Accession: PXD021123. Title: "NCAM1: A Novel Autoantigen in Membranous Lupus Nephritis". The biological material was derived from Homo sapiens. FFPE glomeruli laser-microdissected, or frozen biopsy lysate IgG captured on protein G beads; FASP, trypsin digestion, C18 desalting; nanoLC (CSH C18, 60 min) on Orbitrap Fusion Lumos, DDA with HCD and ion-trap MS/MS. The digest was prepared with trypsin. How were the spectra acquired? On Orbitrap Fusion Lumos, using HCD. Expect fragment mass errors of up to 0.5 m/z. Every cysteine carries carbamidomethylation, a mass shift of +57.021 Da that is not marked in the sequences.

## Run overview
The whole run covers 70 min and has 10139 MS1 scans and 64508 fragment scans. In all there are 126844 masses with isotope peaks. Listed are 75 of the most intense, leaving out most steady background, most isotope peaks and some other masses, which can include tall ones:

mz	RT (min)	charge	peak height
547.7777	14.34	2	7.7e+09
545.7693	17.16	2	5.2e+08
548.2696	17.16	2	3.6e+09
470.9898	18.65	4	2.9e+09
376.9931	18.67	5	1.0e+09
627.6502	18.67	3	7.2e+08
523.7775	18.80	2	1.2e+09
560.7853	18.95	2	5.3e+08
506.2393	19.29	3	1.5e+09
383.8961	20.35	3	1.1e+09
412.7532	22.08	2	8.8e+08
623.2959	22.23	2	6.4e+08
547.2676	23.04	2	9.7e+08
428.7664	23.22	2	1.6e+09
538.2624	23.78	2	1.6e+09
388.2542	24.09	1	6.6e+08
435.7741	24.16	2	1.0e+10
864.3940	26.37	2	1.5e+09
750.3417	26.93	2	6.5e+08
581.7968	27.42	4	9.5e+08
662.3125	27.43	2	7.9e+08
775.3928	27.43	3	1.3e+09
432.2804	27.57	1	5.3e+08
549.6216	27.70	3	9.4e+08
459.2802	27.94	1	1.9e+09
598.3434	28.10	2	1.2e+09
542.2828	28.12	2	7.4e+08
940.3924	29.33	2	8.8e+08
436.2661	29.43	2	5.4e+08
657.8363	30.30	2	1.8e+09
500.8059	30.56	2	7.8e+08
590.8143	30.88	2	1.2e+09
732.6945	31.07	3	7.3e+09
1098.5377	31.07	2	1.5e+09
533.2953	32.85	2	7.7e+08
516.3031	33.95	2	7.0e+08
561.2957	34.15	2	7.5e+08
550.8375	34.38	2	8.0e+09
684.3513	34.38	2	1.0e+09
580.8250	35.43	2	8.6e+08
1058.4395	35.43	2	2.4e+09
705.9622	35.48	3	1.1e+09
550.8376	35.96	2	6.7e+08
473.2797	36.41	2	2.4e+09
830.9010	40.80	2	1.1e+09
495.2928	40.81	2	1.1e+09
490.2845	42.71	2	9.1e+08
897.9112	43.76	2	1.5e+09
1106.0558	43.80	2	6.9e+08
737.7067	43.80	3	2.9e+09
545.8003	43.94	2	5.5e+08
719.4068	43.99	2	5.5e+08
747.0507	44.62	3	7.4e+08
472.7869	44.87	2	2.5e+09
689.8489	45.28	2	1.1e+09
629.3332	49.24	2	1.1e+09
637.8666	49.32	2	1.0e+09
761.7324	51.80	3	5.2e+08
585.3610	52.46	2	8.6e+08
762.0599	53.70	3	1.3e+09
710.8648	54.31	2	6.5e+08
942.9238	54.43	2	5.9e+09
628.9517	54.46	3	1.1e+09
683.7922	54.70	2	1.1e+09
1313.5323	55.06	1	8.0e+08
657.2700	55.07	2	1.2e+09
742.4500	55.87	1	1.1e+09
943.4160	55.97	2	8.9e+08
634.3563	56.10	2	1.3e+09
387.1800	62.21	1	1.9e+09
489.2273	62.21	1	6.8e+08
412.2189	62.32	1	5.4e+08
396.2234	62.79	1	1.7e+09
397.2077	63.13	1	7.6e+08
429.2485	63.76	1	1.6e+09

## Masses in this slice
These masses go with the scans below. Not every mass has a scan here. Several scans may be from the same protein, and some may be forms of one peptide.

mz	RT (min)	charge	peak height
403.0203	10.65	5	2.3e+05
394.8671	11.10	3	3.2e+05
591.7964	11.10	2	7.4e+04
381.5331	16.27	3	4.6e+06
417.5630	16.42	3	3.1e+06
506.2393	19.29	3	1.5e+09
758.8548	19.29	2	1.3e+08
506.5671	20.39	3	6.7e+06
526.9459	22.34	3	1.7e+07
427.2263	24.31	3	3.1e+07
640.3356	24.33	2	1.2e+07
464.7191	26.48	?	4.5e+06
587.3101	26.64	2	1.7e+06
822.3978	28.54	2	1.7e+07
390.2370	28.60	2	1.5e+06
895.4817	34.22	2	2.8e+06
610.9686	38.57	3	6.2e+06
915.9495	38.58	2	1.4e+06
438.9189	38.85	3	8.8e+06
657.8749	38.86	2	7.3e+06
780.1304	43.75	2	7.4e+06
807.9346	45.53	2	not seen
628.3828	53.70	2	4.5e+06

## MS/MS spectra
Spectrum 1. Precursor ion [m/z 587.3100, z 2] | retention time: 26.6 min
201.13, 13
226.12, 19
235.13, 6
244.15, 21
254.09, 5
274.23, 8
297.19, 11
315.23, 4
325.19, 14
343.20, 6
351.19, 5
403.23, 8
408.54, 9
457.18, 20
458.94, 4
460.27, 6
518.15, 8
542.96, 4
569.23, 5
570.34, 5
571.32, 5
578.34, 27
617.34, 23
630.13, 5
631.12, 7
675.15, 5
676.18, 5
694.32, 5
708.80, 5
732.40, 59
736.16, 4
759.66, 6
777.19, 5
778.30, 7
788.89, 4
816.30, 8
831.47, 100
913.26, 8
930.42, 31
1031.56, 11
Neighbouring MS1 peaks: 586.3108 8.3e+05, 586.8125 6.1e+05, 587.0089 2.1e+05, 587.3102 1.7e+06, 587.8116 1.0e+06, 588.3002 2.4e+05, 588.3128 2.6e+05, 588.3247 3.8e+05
Fragment ions: [(274.23, "y2 +VR"), (403.23, "y3 +E"), (518.15, "y4 +D"), (617.34, "y5 +V"), (732.40, "y6 +D"), (831.47, "y7 +V"), (930.42, "y8 +V"), (1031.56, "y9 +T"), (244.15, "b3 +AAT"), (343.20, "b4 +V"), (226.12, "b3-18"), (325.19, "b4-18"), (315.23, "a4"), (578.34, "prec-18^2")]
Peptide candidates:
#1 AATVVDVDEVR (99%)
From: Podocin (NPHS2, Q9NP85)

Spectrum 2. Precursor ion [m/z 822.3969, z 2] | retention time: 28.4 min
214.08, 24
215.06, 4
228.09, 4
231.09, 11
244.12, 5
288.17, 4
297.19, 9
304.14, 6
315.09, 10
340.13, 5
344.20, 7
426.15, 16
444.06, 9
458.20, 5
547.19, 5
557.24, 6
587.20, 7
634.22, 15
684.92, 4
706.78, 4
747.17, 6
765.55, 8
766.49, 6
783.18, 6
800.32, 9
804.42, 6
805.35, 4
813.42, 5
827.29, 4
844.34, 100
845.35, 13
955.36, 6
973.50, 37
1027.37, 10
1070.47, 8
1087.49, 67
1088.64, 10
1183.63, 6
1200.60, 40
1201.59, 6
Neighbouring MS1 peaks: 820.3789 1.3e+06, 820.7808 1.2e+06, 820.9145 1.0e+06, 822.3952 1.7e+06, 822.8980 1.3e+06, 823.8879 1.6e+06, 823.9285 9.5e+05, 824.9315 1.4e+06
Fragment ions: [(304.14, "y2 +ER"), (547.19, "y4 +NE"), (634.22, "y5 +S"), (747.17, "y6 +L"), (844.34, "y7 +P"), (973.50, "y8 +E"), (1087.49, "y9 +N"), (1200.60, "y10 +L"), (765.55, "y13^2 +VTE"), (214.08, "b2 +NV"), (315.09, "b3 +T"), (444.06, "b4 +E"), (557.24, "b5 +L"), (800.32, "b7 +NE"), (827.29, "y7-17"), (955.36, "y8-18"), (1070.47, "y9-17"), (706.78, "y12-18^2"), (297.19, "b3-18"), (426.15, "b4-18"), (783.18, "b7-17"), (813.42, "prec-18^2"), (845.35, "y7 13C"), (1088.64, "y9 13C"), (1201.59, "y10 13C")]
Peptide candidates:
#1 NVTELNEPLSNEER (99%)
From: 14-3-3 protein gamma (YWHAG, P61981)

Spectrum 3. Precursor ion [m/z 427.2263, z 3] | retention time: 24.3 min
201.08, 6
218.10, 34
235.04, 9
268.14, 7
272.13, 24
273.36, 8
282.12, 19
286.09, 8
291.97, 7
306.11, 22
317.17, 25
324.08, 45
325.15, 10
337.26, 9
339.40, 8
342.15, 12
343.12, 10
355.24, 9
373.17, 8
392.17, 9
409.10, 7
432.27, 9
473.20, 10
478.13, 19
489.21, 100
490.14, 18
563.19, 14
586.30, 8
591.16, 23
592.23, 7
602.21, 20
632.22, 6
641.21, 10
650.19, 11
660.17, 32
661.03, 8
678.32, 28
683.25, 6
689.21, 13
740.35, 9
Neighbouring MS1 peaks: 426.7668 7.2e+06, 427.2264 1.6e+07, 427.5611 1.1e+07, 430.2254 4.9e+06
Fragment ions: [(218.10, "y2 +AK"), (317.17, "y3 +V"), (432.27, "y4 +D"), (489.21, "y5 +G"), (602.21, "y6 +I"), (689.21, "y7 +S"), (324.08, "b3 +GEH"), (478.13, "b5 +PG"), (591.16, "b6 +L"), (678.32, "b7 +S"), (201.08, "y2-17"), (306.11, "b3-18"), (473.20, "b10-18^2"), (490.14, "y5 13C"), (592.23, "b6 13C")]
Peptide candidates:
#1 GEHPGLSIGDVAK (99%)
From: High mobility group protein B1 (HMGB1, P09429) (or a close relative)

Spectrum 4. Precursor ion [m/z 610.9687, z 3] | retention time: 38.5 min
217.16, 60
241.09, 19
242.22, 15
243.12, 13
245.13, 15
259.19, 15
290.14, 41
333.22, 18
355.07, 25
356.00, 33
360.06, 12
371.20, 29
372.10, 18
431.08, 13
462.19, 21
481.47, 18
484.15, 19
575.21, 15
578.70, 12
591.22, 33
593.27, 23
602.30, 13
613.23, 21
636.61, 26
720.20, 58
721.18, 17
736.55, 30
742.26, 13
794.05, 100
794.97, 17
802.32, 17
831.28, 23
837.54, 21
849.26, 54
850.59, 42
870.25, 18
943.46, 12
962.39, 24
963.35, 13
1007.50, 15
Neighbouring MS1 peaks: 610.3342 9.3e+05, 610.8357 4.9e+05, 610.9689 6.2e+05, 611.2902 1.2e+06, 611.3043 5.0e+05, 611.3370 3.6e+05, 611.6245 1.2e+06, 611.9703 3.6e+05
Fragment ions: [(462.19, "y4"), (578.70, "y11^2"), (636.61, "y12^2 +D"), (736.55, "y14^2 +AE"), (794.05, "y15^2 +D"), (850.59, "y16^2 +L"), (245.13, "b2 +ML"), (360.06, "b3 +D"), (431.08, "b4 +A"), (217.16, "a2")]
Peptide candidates:
#1 MLDAEDIVGTARPDEKA (90%)
From: Alpha-actinin-1 (ACTN1, P12814)

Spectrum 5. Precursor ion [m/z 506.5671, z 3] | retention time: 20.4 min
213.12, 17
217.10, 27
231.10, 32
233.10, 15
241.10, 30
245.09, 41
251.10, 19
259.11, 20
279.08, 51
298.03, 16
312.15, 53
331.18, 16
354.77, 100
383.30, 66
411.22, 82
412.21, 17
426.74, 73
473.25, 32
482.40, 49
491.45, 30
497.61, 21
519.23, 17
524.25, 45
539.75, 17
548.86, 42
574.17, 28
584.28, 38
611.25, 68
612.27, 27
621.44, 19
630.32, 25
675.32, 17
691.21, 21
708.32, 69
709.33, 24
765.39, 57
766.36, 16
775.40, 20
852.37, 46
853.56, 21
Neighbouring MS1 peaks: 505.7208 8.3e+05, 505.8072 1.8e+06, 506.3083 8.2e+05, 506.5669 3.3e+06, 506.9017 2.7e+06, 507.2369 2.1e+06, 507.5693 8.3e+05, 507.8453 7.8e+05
Fragment ions: [(312.15, "y2 +HR"), (411.22, "y3 +V"), (524.25, "y4 +I"), (611.25, "y5 +S"), (708.32, "y6 +P"), (354.77, "y6^2"), (765.39, "y7 +G"), (383.30, "y7^2"), (852.37, "y8 +S"), (426.74, "y8^2"), (491.45, "y9^2 +E"), (548.86, "y10^2 +D"), (630.32, "y11^2 +Y"), (259.11, "b2 +Q[+0.9840]E"), (497.61, "b9^2"), (539.75, "y10-18^2"), (621.44, "y11-18^2"), (241.10, "b2-18"), (231.10, "a2"), (412.21, "y3 13C"), (612.27, "y5 13C"), (709.33, "y6 13C"), (766.36, "y7 13C"), (853.56, "y8 13C")]
Peptide candidates:
#1 Q[+0.9840]EYDESGPSIVHR (90%)
From: Actin, cytoplasmic 2 (ACTG1, P63261) (or a close relative)

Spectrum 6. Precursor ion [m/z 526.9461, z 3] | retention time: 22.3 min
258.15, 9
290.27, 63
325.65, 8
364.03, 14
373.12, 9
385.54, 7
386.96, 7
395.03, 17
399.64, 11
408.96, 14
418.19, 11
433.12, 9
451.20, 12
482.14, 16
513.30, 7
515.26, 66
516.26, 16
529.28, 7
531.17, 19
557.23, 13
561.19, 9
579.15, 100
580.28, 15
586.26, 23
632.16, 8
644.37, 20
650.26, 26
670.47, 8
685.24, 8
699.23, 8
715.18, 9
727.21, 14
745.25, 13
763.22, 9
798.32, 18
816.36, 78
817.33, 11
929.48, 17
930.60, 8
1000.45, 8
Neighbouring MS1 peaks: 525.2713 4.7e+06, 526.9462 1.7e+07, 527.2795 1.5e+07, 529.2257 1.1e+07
Fragment ions: [(395.03, "y3 +TM[+15.9949]K"), (482.14, "y4 +S"), (579.15, "y5 +P"), (290.27, "y5^2"), (650.26, "y6 +A"), (325.65, "y6^2"), (763.22, "y7 +L"), (418.19, "y8^2 +A"), (531.17, "b4"), (644.37, "b5 +I"), (745.25, "b6 +T"), (816.36, "b7 +A"), (929.48, "b8 +L"), (1000.45, "b9 +A"), (561.19, "y5-18"), (632.16, "y6-18"), (513.30, "b4-18"), (727.21, "b6-18"), (798.32, "b7-18"), (399.64, "b7-18^2"), (373.12, "b6^2 or y7-18^2"), (408.96, "b7^2 or y8-18^2"), (580.28, "y5 13C"), (817.33, "b7 13C"), (930.60, "b8 13C")]
Peptide candidates:
#1 MQK[+14.0157]EITALAPSTM[+15.9949]K (65%)
#2 MQKE[+14.0157]ITALAPSTM[+15.9949]K (20%)
From: Actin, cytoplasmic 2 (ACTG1, P63261) (or a close relative)

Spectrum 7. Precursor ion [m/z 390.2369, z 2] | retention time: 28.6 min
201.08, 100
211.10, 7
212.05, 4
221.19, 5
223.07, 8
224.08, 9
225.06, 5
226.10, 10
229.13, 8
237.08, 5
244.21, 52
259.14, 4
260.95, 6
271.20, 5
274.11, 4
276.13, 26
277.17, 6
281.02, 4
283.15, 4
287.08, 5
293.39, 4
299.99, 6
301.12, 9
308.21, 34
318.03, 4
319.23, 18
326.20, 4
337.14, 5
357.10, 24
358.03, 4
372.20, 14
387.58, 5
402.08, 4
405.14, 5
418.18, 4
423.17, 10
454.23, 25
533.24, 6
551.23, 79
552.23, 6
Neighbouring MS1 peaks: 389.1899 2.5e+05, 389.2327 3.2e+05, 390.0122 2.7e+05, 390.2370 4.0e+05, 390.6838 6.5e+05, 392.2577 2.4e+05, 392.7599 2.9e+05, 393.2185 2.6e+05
Fragment ions: [(244.21, "y2 +PK"), (357.10, "y3 +L"), (454.23, "y4 +P"), (551.23, "y5 +P"), (276.13, "y5^2"), (229.13, "b2 +DL"), (326.20, "b3 +P"), (423.17, "b4 +P"), (226.10, "y2-18"), (211.10, "b2-18"), (308.21, "b3-18"), (405.14, "b4-18"), (201.08, "a2"), (358.03, "y3 13C"), (552.23, "y5 13C")]
Peptide candidates:
#1 DLPPLPK (99%)
From: Inter-alpha-trypsin inhibitor heavy chain H5 (ITIH5, Q86UX2)

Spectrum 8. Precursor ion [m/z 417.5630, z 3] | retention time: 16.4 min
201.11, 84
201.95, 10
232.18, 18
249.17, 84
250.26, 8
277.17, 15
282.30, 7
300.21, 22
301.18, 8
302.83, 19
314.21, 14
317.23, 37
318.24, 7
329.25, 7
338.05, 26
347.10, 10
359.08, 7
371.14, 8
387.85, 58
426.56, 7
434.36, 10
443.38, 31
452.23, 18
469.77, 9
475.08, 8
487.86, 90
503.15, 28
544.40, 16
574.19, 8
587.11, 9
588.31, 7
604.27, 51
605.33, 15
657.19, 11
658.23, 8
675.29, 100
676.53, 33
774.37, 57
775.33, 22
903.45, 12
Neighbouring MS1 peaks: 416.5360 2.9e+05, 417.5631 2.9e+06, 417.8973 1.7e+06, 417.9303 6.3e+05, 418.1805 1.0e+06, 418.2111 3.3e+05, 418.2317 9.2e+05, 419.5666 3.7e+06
Fragment ions: [(317.23, "y2 +K[+14.0157]R"), (503.15, "y4 +GE"), (604.27, "y5 +T"), (302.83, "y5^2"), (675.29, "y6 +A"), (338.05, "y6^2"), (774.37, "y7 +V"), (387.85, "y7^2"), (903.45, "y8 +E"), (452.23, "y8^2"), (487.86, "y9^2 +A"), (544.40, "y10^2 +L"), (277.17, "b2 +YL"), (300.21, "y2-17"), (329.25, "y6-18^2"), (249.17, "a2"), (605.33, "y5 13C"), (775.33, "y7 13C")]
Peptide candidates:
#1 YLAEVATGEK[+14.0157]R (85%)
From: 14-3-3 protein gamma (YWHAG, P61981)

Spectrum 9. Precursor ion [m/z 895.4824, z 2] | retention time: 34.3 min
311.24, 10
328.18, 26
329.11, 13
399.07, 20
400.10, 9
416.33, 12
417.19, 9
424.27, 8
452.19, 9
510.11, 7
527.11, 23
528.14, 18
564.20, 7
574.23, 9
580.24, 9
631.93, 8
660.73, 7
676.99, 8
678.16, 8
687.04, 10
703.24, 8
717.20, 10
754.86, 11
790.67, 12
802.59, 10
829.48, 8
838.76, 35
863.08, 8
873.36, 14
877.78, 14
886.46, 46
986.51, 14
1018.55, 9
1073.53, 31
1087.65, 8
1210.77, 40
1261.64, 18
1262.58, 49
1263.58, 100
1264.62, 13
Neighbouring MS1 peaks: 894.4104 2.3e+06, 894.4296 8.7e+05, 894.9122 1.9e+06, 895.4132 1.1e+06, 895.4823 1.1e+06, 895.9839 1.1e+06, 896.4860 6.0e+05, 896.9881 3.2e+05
Fragment ions: [(574.23, "y5"), (703.24, "y6 +E"), (802.59, "y7 +V"), (873.36, "y8 +A"), (986.51, "y9 +L"), (1073.53, "y10 +S"), (1210.77, "y11 +H"), (754.86, "y14^2 +GLQ"), (790.67, "y15^2 +A"), (838.76, "y16^2 +P"), (452.19, "b5"), (580.24, "b6 +Q"), (717.20, "b7 +H"), (1087.65, "b11"), (660.73, "y12-18^2"), (311.24, "a4"), (424.27, "a5"), (886.46, "prec-18^2")]
Peptide candidates:
#1 LPAGLQHSLAVEAEAQR (99%)
From: Podocin (NPHS2, Q9NP85)

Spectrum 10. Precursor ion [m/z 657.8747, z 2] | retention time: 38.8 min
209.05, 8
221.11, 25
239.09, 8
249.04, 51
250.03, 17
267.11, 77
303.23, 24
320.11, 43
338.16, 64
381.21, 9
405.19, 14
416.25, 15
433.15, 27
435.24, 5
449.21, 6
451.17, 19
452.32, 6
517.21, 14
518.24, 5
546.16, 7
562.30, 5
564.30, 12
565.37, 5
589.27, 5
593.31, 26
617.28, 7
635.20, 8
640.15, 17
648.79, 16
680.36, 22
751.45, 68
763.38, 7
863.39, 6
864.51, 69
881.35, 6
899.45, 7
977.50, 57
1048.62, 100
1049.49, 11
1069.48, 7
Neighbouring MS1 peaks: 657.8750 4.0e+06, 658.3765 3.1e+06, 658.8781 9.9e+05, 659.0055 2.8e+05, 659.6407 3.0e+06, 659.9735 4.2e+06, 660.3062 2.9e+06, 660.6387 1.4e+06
Fragment ions: [(303.23, "y3 +GVK"), (416.25, "y4 +L"), (517.21, "y5 +T"), (680.36, "y6 +Y"), (751.45, "y7 +A"), (864.51, "y8 +L"), (977.50, "y9 +L"), (1048.62, "y10 +A"), (593.31, "y11^2 +H"), (267.11, "b2 +EH"), (338.16, "b3 +A"), (451.17, "b4 +L"), (564.30, "b5 +L"), (635.20, "b6 +A"), (899.45, "b8 +YT"), (1069.48, "b10 +LG"), (249.04, "b2-18"), (320.11, "b3-18"), (433.15, "b4-18"), (546.16, "b5-18"), (617.28, "b6-18"), (881.35, "b8-18"), (239.09, "a2"), (648.79, "prec-18^2"), (452.32, "b4 13C"), (518.24, "y5 13C"), (565.37, "b5 13C"), (1049.49, "y10 13C")]
Peptide candidates:
#1 EHALLAYTLGVK (99%)
From: Elongation factor 1-alpha 1 (EEF1A1, P68104) (or a close relative)

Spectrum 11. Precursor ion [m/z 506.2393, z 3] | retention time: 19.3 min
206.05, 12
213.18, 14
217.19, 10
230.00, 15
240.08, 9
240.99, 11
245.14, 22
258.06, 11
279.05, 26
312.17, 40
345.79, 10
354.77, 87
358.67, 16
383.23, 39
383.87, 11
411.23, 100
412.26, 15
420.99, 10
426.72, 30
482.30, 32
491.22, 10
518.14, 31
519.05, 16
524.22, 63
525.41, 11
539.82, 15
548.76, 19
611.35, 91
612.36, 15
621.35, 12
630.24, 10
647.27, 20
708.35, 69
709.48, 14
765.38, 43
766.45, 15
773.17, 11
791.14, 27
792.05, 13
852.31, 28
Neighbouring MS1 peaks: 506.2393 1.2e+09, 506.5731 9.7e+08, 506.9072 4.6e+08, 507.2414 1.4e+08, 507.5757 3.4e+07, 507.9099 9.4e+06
Compared with scan 5, this peptide measures about 0.98 Da lighter. Recurring here: scan 5's y6^2, y7, y7^2, y8, y8^2, y9^2, y10^2 and y11^2.
Fragment ions: [(312.17, "y2 +HR"), (411.23, "y3 +V"), (206.05, "y3^2"), (524.22, "y4 +I"), (611.35, "y5 +S"), (708.35, "y6 +P"), (354.77, "y6^2"), (765.38, "y7 +G"), (383.23, "y7^2"), (852.31, "y8 +S"), (426.72, "y8^2"), (491.22, "y9^2 +E"), (548.76, "y10^2 +D"), (630.24, "y11^2 +Y"), (258.06, "b2 +QE"), (345.79, "y6-18^2"), (539.82, "y10-18^2"), (240.08, "b2-18"), (240.99, "b2-17"), (518.14, "b4-18"), (647.27, "b5-18"), (230.00, "a2"), (412.26, "y3 13C"), (525.41, "y4 13C"), (612.36, "y5 13C"), (709.48, "y6 13C"), (766.45, "y7 13C")]
Peptide candidates:
#1 QEYDESGPSIVHR (99%)
From: Actin, cytoplasmic 2 (ACTG1, P63261) (or a close relative)

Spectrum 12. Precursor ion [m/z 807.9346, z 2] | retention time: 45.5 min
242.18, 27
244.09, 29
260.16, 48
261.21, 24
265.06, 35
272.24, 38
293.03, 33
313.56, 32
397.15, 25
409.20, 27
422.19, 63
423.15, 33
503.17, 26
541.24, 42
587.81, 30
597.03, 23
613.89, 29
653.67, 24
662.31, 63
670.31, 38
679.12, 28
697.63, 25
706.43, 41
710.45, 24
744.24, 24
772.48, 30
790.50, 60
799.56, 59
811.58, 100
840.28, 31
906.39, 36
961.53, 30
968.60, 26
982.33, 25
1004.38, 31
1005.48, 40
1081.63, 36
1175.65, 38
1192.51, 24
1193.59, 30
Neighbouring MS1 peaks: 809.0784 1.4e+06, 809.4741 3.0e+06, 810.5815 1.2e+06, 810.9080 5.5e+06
Fragment ions: [(260.16, "y2 +IK"), (710.45, "y6"), (541.24, "y9^2 +VK[+14.0157]E"), (1193.59, "y10 +I"), (662.31, "y11^2 +E"), (293.03, "b2 +YE"), (422.19, "b3 +E"), (1004.38, "b8"), (1192.51, "b10 +ST"), (242.18, "y2-18"), (265.06, "a2")]
Peptide candidates:
#1 YEEIVK[+14.0157]EVSTYIK (65%)
#2 YEEIVKE[+14.0157]VSTYIK (20%)
From: Elongation factor 1-alpha 1 (EEF1A1, P68104) (or a close relative)

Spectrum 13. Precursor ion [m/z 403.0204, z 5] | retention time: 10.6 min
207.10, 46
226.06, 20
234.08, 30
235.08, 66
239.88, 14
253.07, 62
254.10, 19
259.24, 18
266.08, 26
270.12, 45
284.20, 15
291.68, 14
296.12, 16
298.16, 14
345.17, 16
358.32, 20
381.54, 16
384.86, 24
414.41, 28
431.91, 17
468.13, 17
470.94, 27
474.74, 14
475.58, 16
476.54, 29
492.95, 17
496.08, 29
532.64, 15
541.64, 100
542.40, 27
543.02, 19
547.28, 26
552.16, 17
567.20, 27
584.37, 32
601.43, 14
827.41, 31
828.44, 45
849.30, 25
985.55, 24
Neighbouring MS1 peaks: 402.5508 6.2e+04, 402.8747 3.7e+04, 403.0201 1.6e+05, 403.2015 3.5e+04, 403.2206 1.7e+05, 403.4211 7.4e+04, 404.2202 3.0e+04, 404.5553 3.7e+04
Fragment ions: [(234.08, "y2 +SK"), (266.08, "y5^2 +PAE"), (827.41, "y8 +GPK[+14.0157]"), (985.55, "y10 +SA"), (541.64, "y11^2 +P"), (270.12, "b2 +LR"), (567.20, "b5 +PEA"), (284.20, "b5^2"), (345.17, "y3-18"), (601.43, "y12-18^2"), (253.07, "b2-17")]
Peptide candidates:
#1 LRPEAQPHPSAGPK[+14.0157]PAESK (35%)
From: Tight junction protein 1 (TJP1, Q07157), if the peptide is right

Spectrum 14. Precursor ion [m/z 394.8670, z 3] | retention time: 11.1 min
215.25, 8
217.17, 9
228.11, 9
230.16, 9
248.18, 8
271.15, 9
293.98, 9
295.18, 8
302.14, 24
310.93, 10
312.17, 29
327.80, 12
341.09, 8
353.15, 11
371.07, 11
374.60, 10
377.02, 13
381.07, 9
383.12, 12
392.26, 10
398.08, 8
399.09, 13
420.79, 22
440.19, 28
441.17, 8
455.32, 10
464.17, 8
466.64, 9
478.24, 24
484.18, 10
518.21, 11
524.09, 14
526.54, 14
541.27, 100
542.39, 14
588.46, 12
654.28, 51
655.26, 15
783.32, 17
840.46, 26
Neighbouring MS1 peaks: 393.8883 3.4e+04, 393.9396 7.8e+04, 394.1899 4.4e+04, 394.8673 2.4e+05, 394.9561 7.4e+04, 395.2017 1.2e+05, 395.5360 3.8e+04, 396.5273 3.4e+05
Fragment ions: [(312.17, "y2 +HR"), (440.19, "y3 +Q"), (541.27, "y4 +T"), (271.15, "y4^2"), (654.28, "y5 +I"), (327.80, "y5^2"), (783.32, "y6 +E"), (392.26, "y6^2"), (840.46, "y7 +G"), (420.79, "y7^2"), (478.24, "y8^2 +N[+0.9840]"), (228.11, "b2 +LN"), (441.17, "y3 13C"), (542.39, "y4 13C"), (655.26, "y5 13C")]
Peptide candidates:
#1 LNN[+0.9840]GEITQHR (98%)
From: C4b-binding protein alpha chain (C4BPA, P04003)

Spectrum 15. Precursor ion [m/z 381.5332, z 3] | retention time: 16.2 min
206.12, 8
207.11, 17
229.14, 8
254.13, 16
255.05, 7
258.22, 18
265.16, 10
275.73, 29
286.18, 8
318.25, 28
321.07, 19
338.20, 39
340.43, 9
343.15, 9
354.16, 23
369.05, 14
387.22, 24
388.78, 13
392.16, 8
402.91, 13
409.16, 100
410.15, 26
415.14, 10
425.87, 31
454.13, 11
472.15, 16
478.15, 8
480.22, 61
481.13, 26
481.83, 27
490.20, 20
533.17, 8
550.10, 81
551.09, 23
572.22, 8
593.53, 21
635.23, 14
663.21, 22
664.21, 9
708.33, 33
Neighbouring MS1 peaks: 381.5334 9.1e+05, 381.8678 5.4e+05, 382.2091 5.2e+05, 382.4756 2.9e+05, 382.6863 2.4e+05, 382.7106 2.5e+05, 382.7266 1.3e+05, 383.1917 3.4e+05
Fragment ions: [(338.20, "y2 +YR"), (409.16, "y3 +A"), (480.22, "y4 +A"), (708.33, "y6 +DI"), (425.87, "y7^2 +K[+14.0157]"), (490.20, "y8^2 +E"), (550.10, "b4"), (275.73, "b4^2"), (663.21, "b5 +I"), (392.16, "y3-17"), (533.17, "b4-17"), (265.16, "a2"), (410.15, "y3 13C"), (481.13, "y4 13C"), (551.09, "b4 13C"), (664.21, "b5 13C")]
Peptide candidates:
#1 YEK[+14.0157]DIAAYR (80%)
#2 YEKD[+14.0157]IAAYR (5%)
From: High mobility group protein B1 (HMGB1, P09429) (or a close relative)

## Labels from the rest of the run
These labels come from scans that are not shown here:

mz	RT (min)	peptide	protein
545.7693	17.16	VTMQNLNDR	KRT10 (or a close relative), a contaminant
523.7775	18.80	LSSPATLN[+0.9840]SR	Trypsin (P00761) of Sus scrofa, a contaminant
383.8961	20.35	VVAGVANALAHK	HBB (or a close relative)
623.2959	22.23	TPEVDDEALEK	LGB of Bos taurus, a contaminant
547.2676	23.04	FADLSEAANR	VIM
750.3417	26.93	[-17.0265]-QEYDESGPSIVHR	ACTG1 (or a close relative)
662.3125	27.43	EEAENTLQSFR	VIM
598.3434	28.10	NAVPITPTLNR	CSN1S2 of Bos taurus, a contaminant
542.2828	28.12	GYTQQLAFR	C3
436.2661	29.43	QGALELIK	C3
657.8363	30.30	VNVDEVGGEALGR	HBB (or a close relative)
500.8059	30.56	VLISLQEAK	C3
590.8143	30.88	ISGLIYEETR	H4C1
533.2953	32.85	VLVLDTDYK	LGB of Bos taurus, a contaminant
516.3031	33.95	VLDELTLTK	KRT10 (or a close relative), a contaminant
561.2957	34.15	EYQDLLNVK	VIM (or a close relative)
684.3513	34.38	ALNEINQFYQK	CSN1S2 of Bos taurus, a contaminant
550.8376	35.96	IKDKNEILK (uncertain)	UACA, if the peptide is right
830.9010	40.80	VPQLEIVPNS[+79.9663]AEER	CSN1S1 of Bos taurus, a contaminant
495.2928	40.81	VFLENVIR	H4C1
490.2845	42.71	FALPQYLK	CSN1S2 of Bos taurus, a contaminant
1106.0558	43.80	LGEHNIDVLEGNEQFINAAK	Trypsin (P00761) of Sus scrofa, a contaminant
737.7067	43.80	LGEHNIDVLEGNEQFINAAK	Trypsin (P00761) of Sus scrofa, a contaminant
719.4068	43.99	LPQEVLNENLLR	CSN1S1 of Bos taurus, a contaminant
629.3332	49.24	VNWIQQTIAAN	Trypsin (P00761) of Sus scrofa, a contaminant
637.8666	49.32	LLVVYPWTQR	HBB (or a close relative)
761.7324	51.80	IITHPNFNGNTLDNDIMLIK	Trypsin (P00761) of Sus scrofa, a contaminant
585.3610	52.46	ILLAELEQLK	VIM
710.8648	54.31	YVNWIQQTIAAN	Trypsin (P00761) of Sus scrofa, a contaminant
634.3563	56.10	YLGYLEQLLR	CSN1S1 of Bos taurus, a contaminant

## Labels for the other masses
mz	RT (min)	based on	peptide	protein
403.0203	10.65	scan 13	LRPEAQPHPSAGPK[+14.0157]PAESK (only a guess)	TJP1, if the peptide is right
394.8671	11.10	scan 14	LNN[+0.9840]GEITQHR	C4BPA
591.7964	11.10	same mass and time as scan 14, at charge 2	LNN[+0.9840]GEITQHR	C4BPA
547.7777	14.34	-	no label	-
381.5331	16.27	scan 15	YEK[+14.0157]DIAAYR (site uncertain)	HMGB1 (or a close relative)
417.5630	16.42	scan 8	YLAEVATGEK[+14.0157]R	YWHAG
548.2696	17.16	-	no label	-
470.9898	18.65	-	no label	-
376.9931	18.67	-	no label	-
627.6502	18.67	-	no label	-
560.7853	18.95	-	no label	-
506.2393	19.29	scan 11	QEYDESGPSIVHR	ACTG1 (or a close relative)
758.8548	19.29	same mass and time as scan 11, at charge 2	QEYDESGPSIVHR	ACTG1 (or a close relative)
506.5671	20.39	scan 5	Q[+0.9840]EYDESGPSIVHR	ACTG1 (or a close relative)
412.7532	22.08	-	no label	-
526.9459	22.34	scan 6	MQK[+14.0157]EITALAPSTM[+15.9949]K (site uncertain)	ACTG1 (or a close relative)
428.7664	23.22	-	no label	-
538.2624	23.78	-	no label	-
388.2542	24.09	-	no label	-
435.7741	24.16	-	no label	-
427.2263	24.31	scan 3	GEHPGLSIGDVAK	HMGB1 (or a close relative)
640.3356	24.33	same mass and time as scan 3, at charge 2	GEHPGLSIGDVAK	HMGB1 (or a close relative)
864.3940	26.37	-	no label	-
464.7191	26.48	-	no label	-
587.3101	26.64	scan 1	AATVVDVDEVR	NPHS2
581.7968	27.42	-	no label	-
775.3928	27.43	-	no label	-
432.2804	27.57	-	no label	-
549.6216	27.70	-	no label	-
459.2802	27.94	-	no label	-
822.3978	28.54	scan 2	NVTELNEPLSNEER	YWHAG
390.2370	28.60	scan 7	DLPPLPK	ITIH5
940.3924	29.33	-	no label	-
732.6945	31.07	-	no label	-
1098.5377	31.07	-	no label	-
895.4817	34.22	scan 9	LPAGLQHSLAVEAEAQR	NPHS2
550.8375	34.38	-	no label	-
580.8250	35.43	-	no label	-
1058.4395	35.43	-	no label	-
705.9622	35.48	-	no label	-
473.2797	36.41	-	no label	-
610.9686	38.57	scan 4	MLDAEDIVGTARPDEKA	ACTN1
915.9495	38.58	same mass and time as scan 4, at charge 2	MLDAEDIVGTARPDEKA	ACTN1
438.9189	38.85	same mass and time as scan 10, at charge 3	EHALLAYTLGVK	EEF1A1 (or a close relative)
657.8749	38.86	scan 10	EHALLAYTLGVK	EEF1A1 (or a close relative)
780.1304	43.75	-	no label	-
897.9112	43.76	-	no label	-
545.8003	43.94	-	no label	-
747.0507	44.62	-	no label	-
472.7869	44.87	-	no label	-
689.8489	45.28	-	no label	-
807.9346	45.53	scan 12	YEEIVK[+14.0157]EVSTYIK (site uncertain)	EEF1A1 (or a close relative)
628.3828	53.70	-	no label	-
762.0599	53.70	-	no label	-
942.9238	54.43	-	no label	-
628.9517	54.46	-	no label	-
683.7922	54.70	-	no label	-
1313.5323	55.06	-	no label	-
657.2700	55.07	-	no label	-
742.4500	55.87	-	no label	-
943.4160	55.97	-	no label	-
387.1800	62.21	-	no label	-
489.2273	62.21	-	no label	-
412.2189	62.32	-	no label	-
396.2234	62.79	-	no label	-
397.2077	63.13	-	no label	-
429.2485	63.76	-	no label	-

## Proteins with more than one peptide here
- Scans 1 and 9: 2 peptides of Podocin (NPHS2, Q9NP85). These scans cover residues 61-71 and 270-286 of its 383 residues.
- Scans 2 and 8: 2 peptides of 14-3-3 protein gamma (YWHAG, P61981). These scans cover residues 29-42 and 133-143 of its 247 residues.
- Scans 3 and 15: 2 peptides of High mobility group protein B1 (HMGB1, P09429). These scans cover residues 115-127 and 155-163 of its 215 residues. Each could also come from a close relative.
- Scans 5, 6 and 11: 2 peptides of Actin, cytoplasmic 2 (ACTG1, P63261). These scans cover residues 313-326 and 360-372 of its 375 residues. Each could also come from a close relative.
- Scans 10 and 12: 2 peptides of Elongation factor 1-alpha 1 (EEF1A1, P68104). These scans cover residues 135-146 and 167-179 of its 462 residues. Each could also come from a close relative.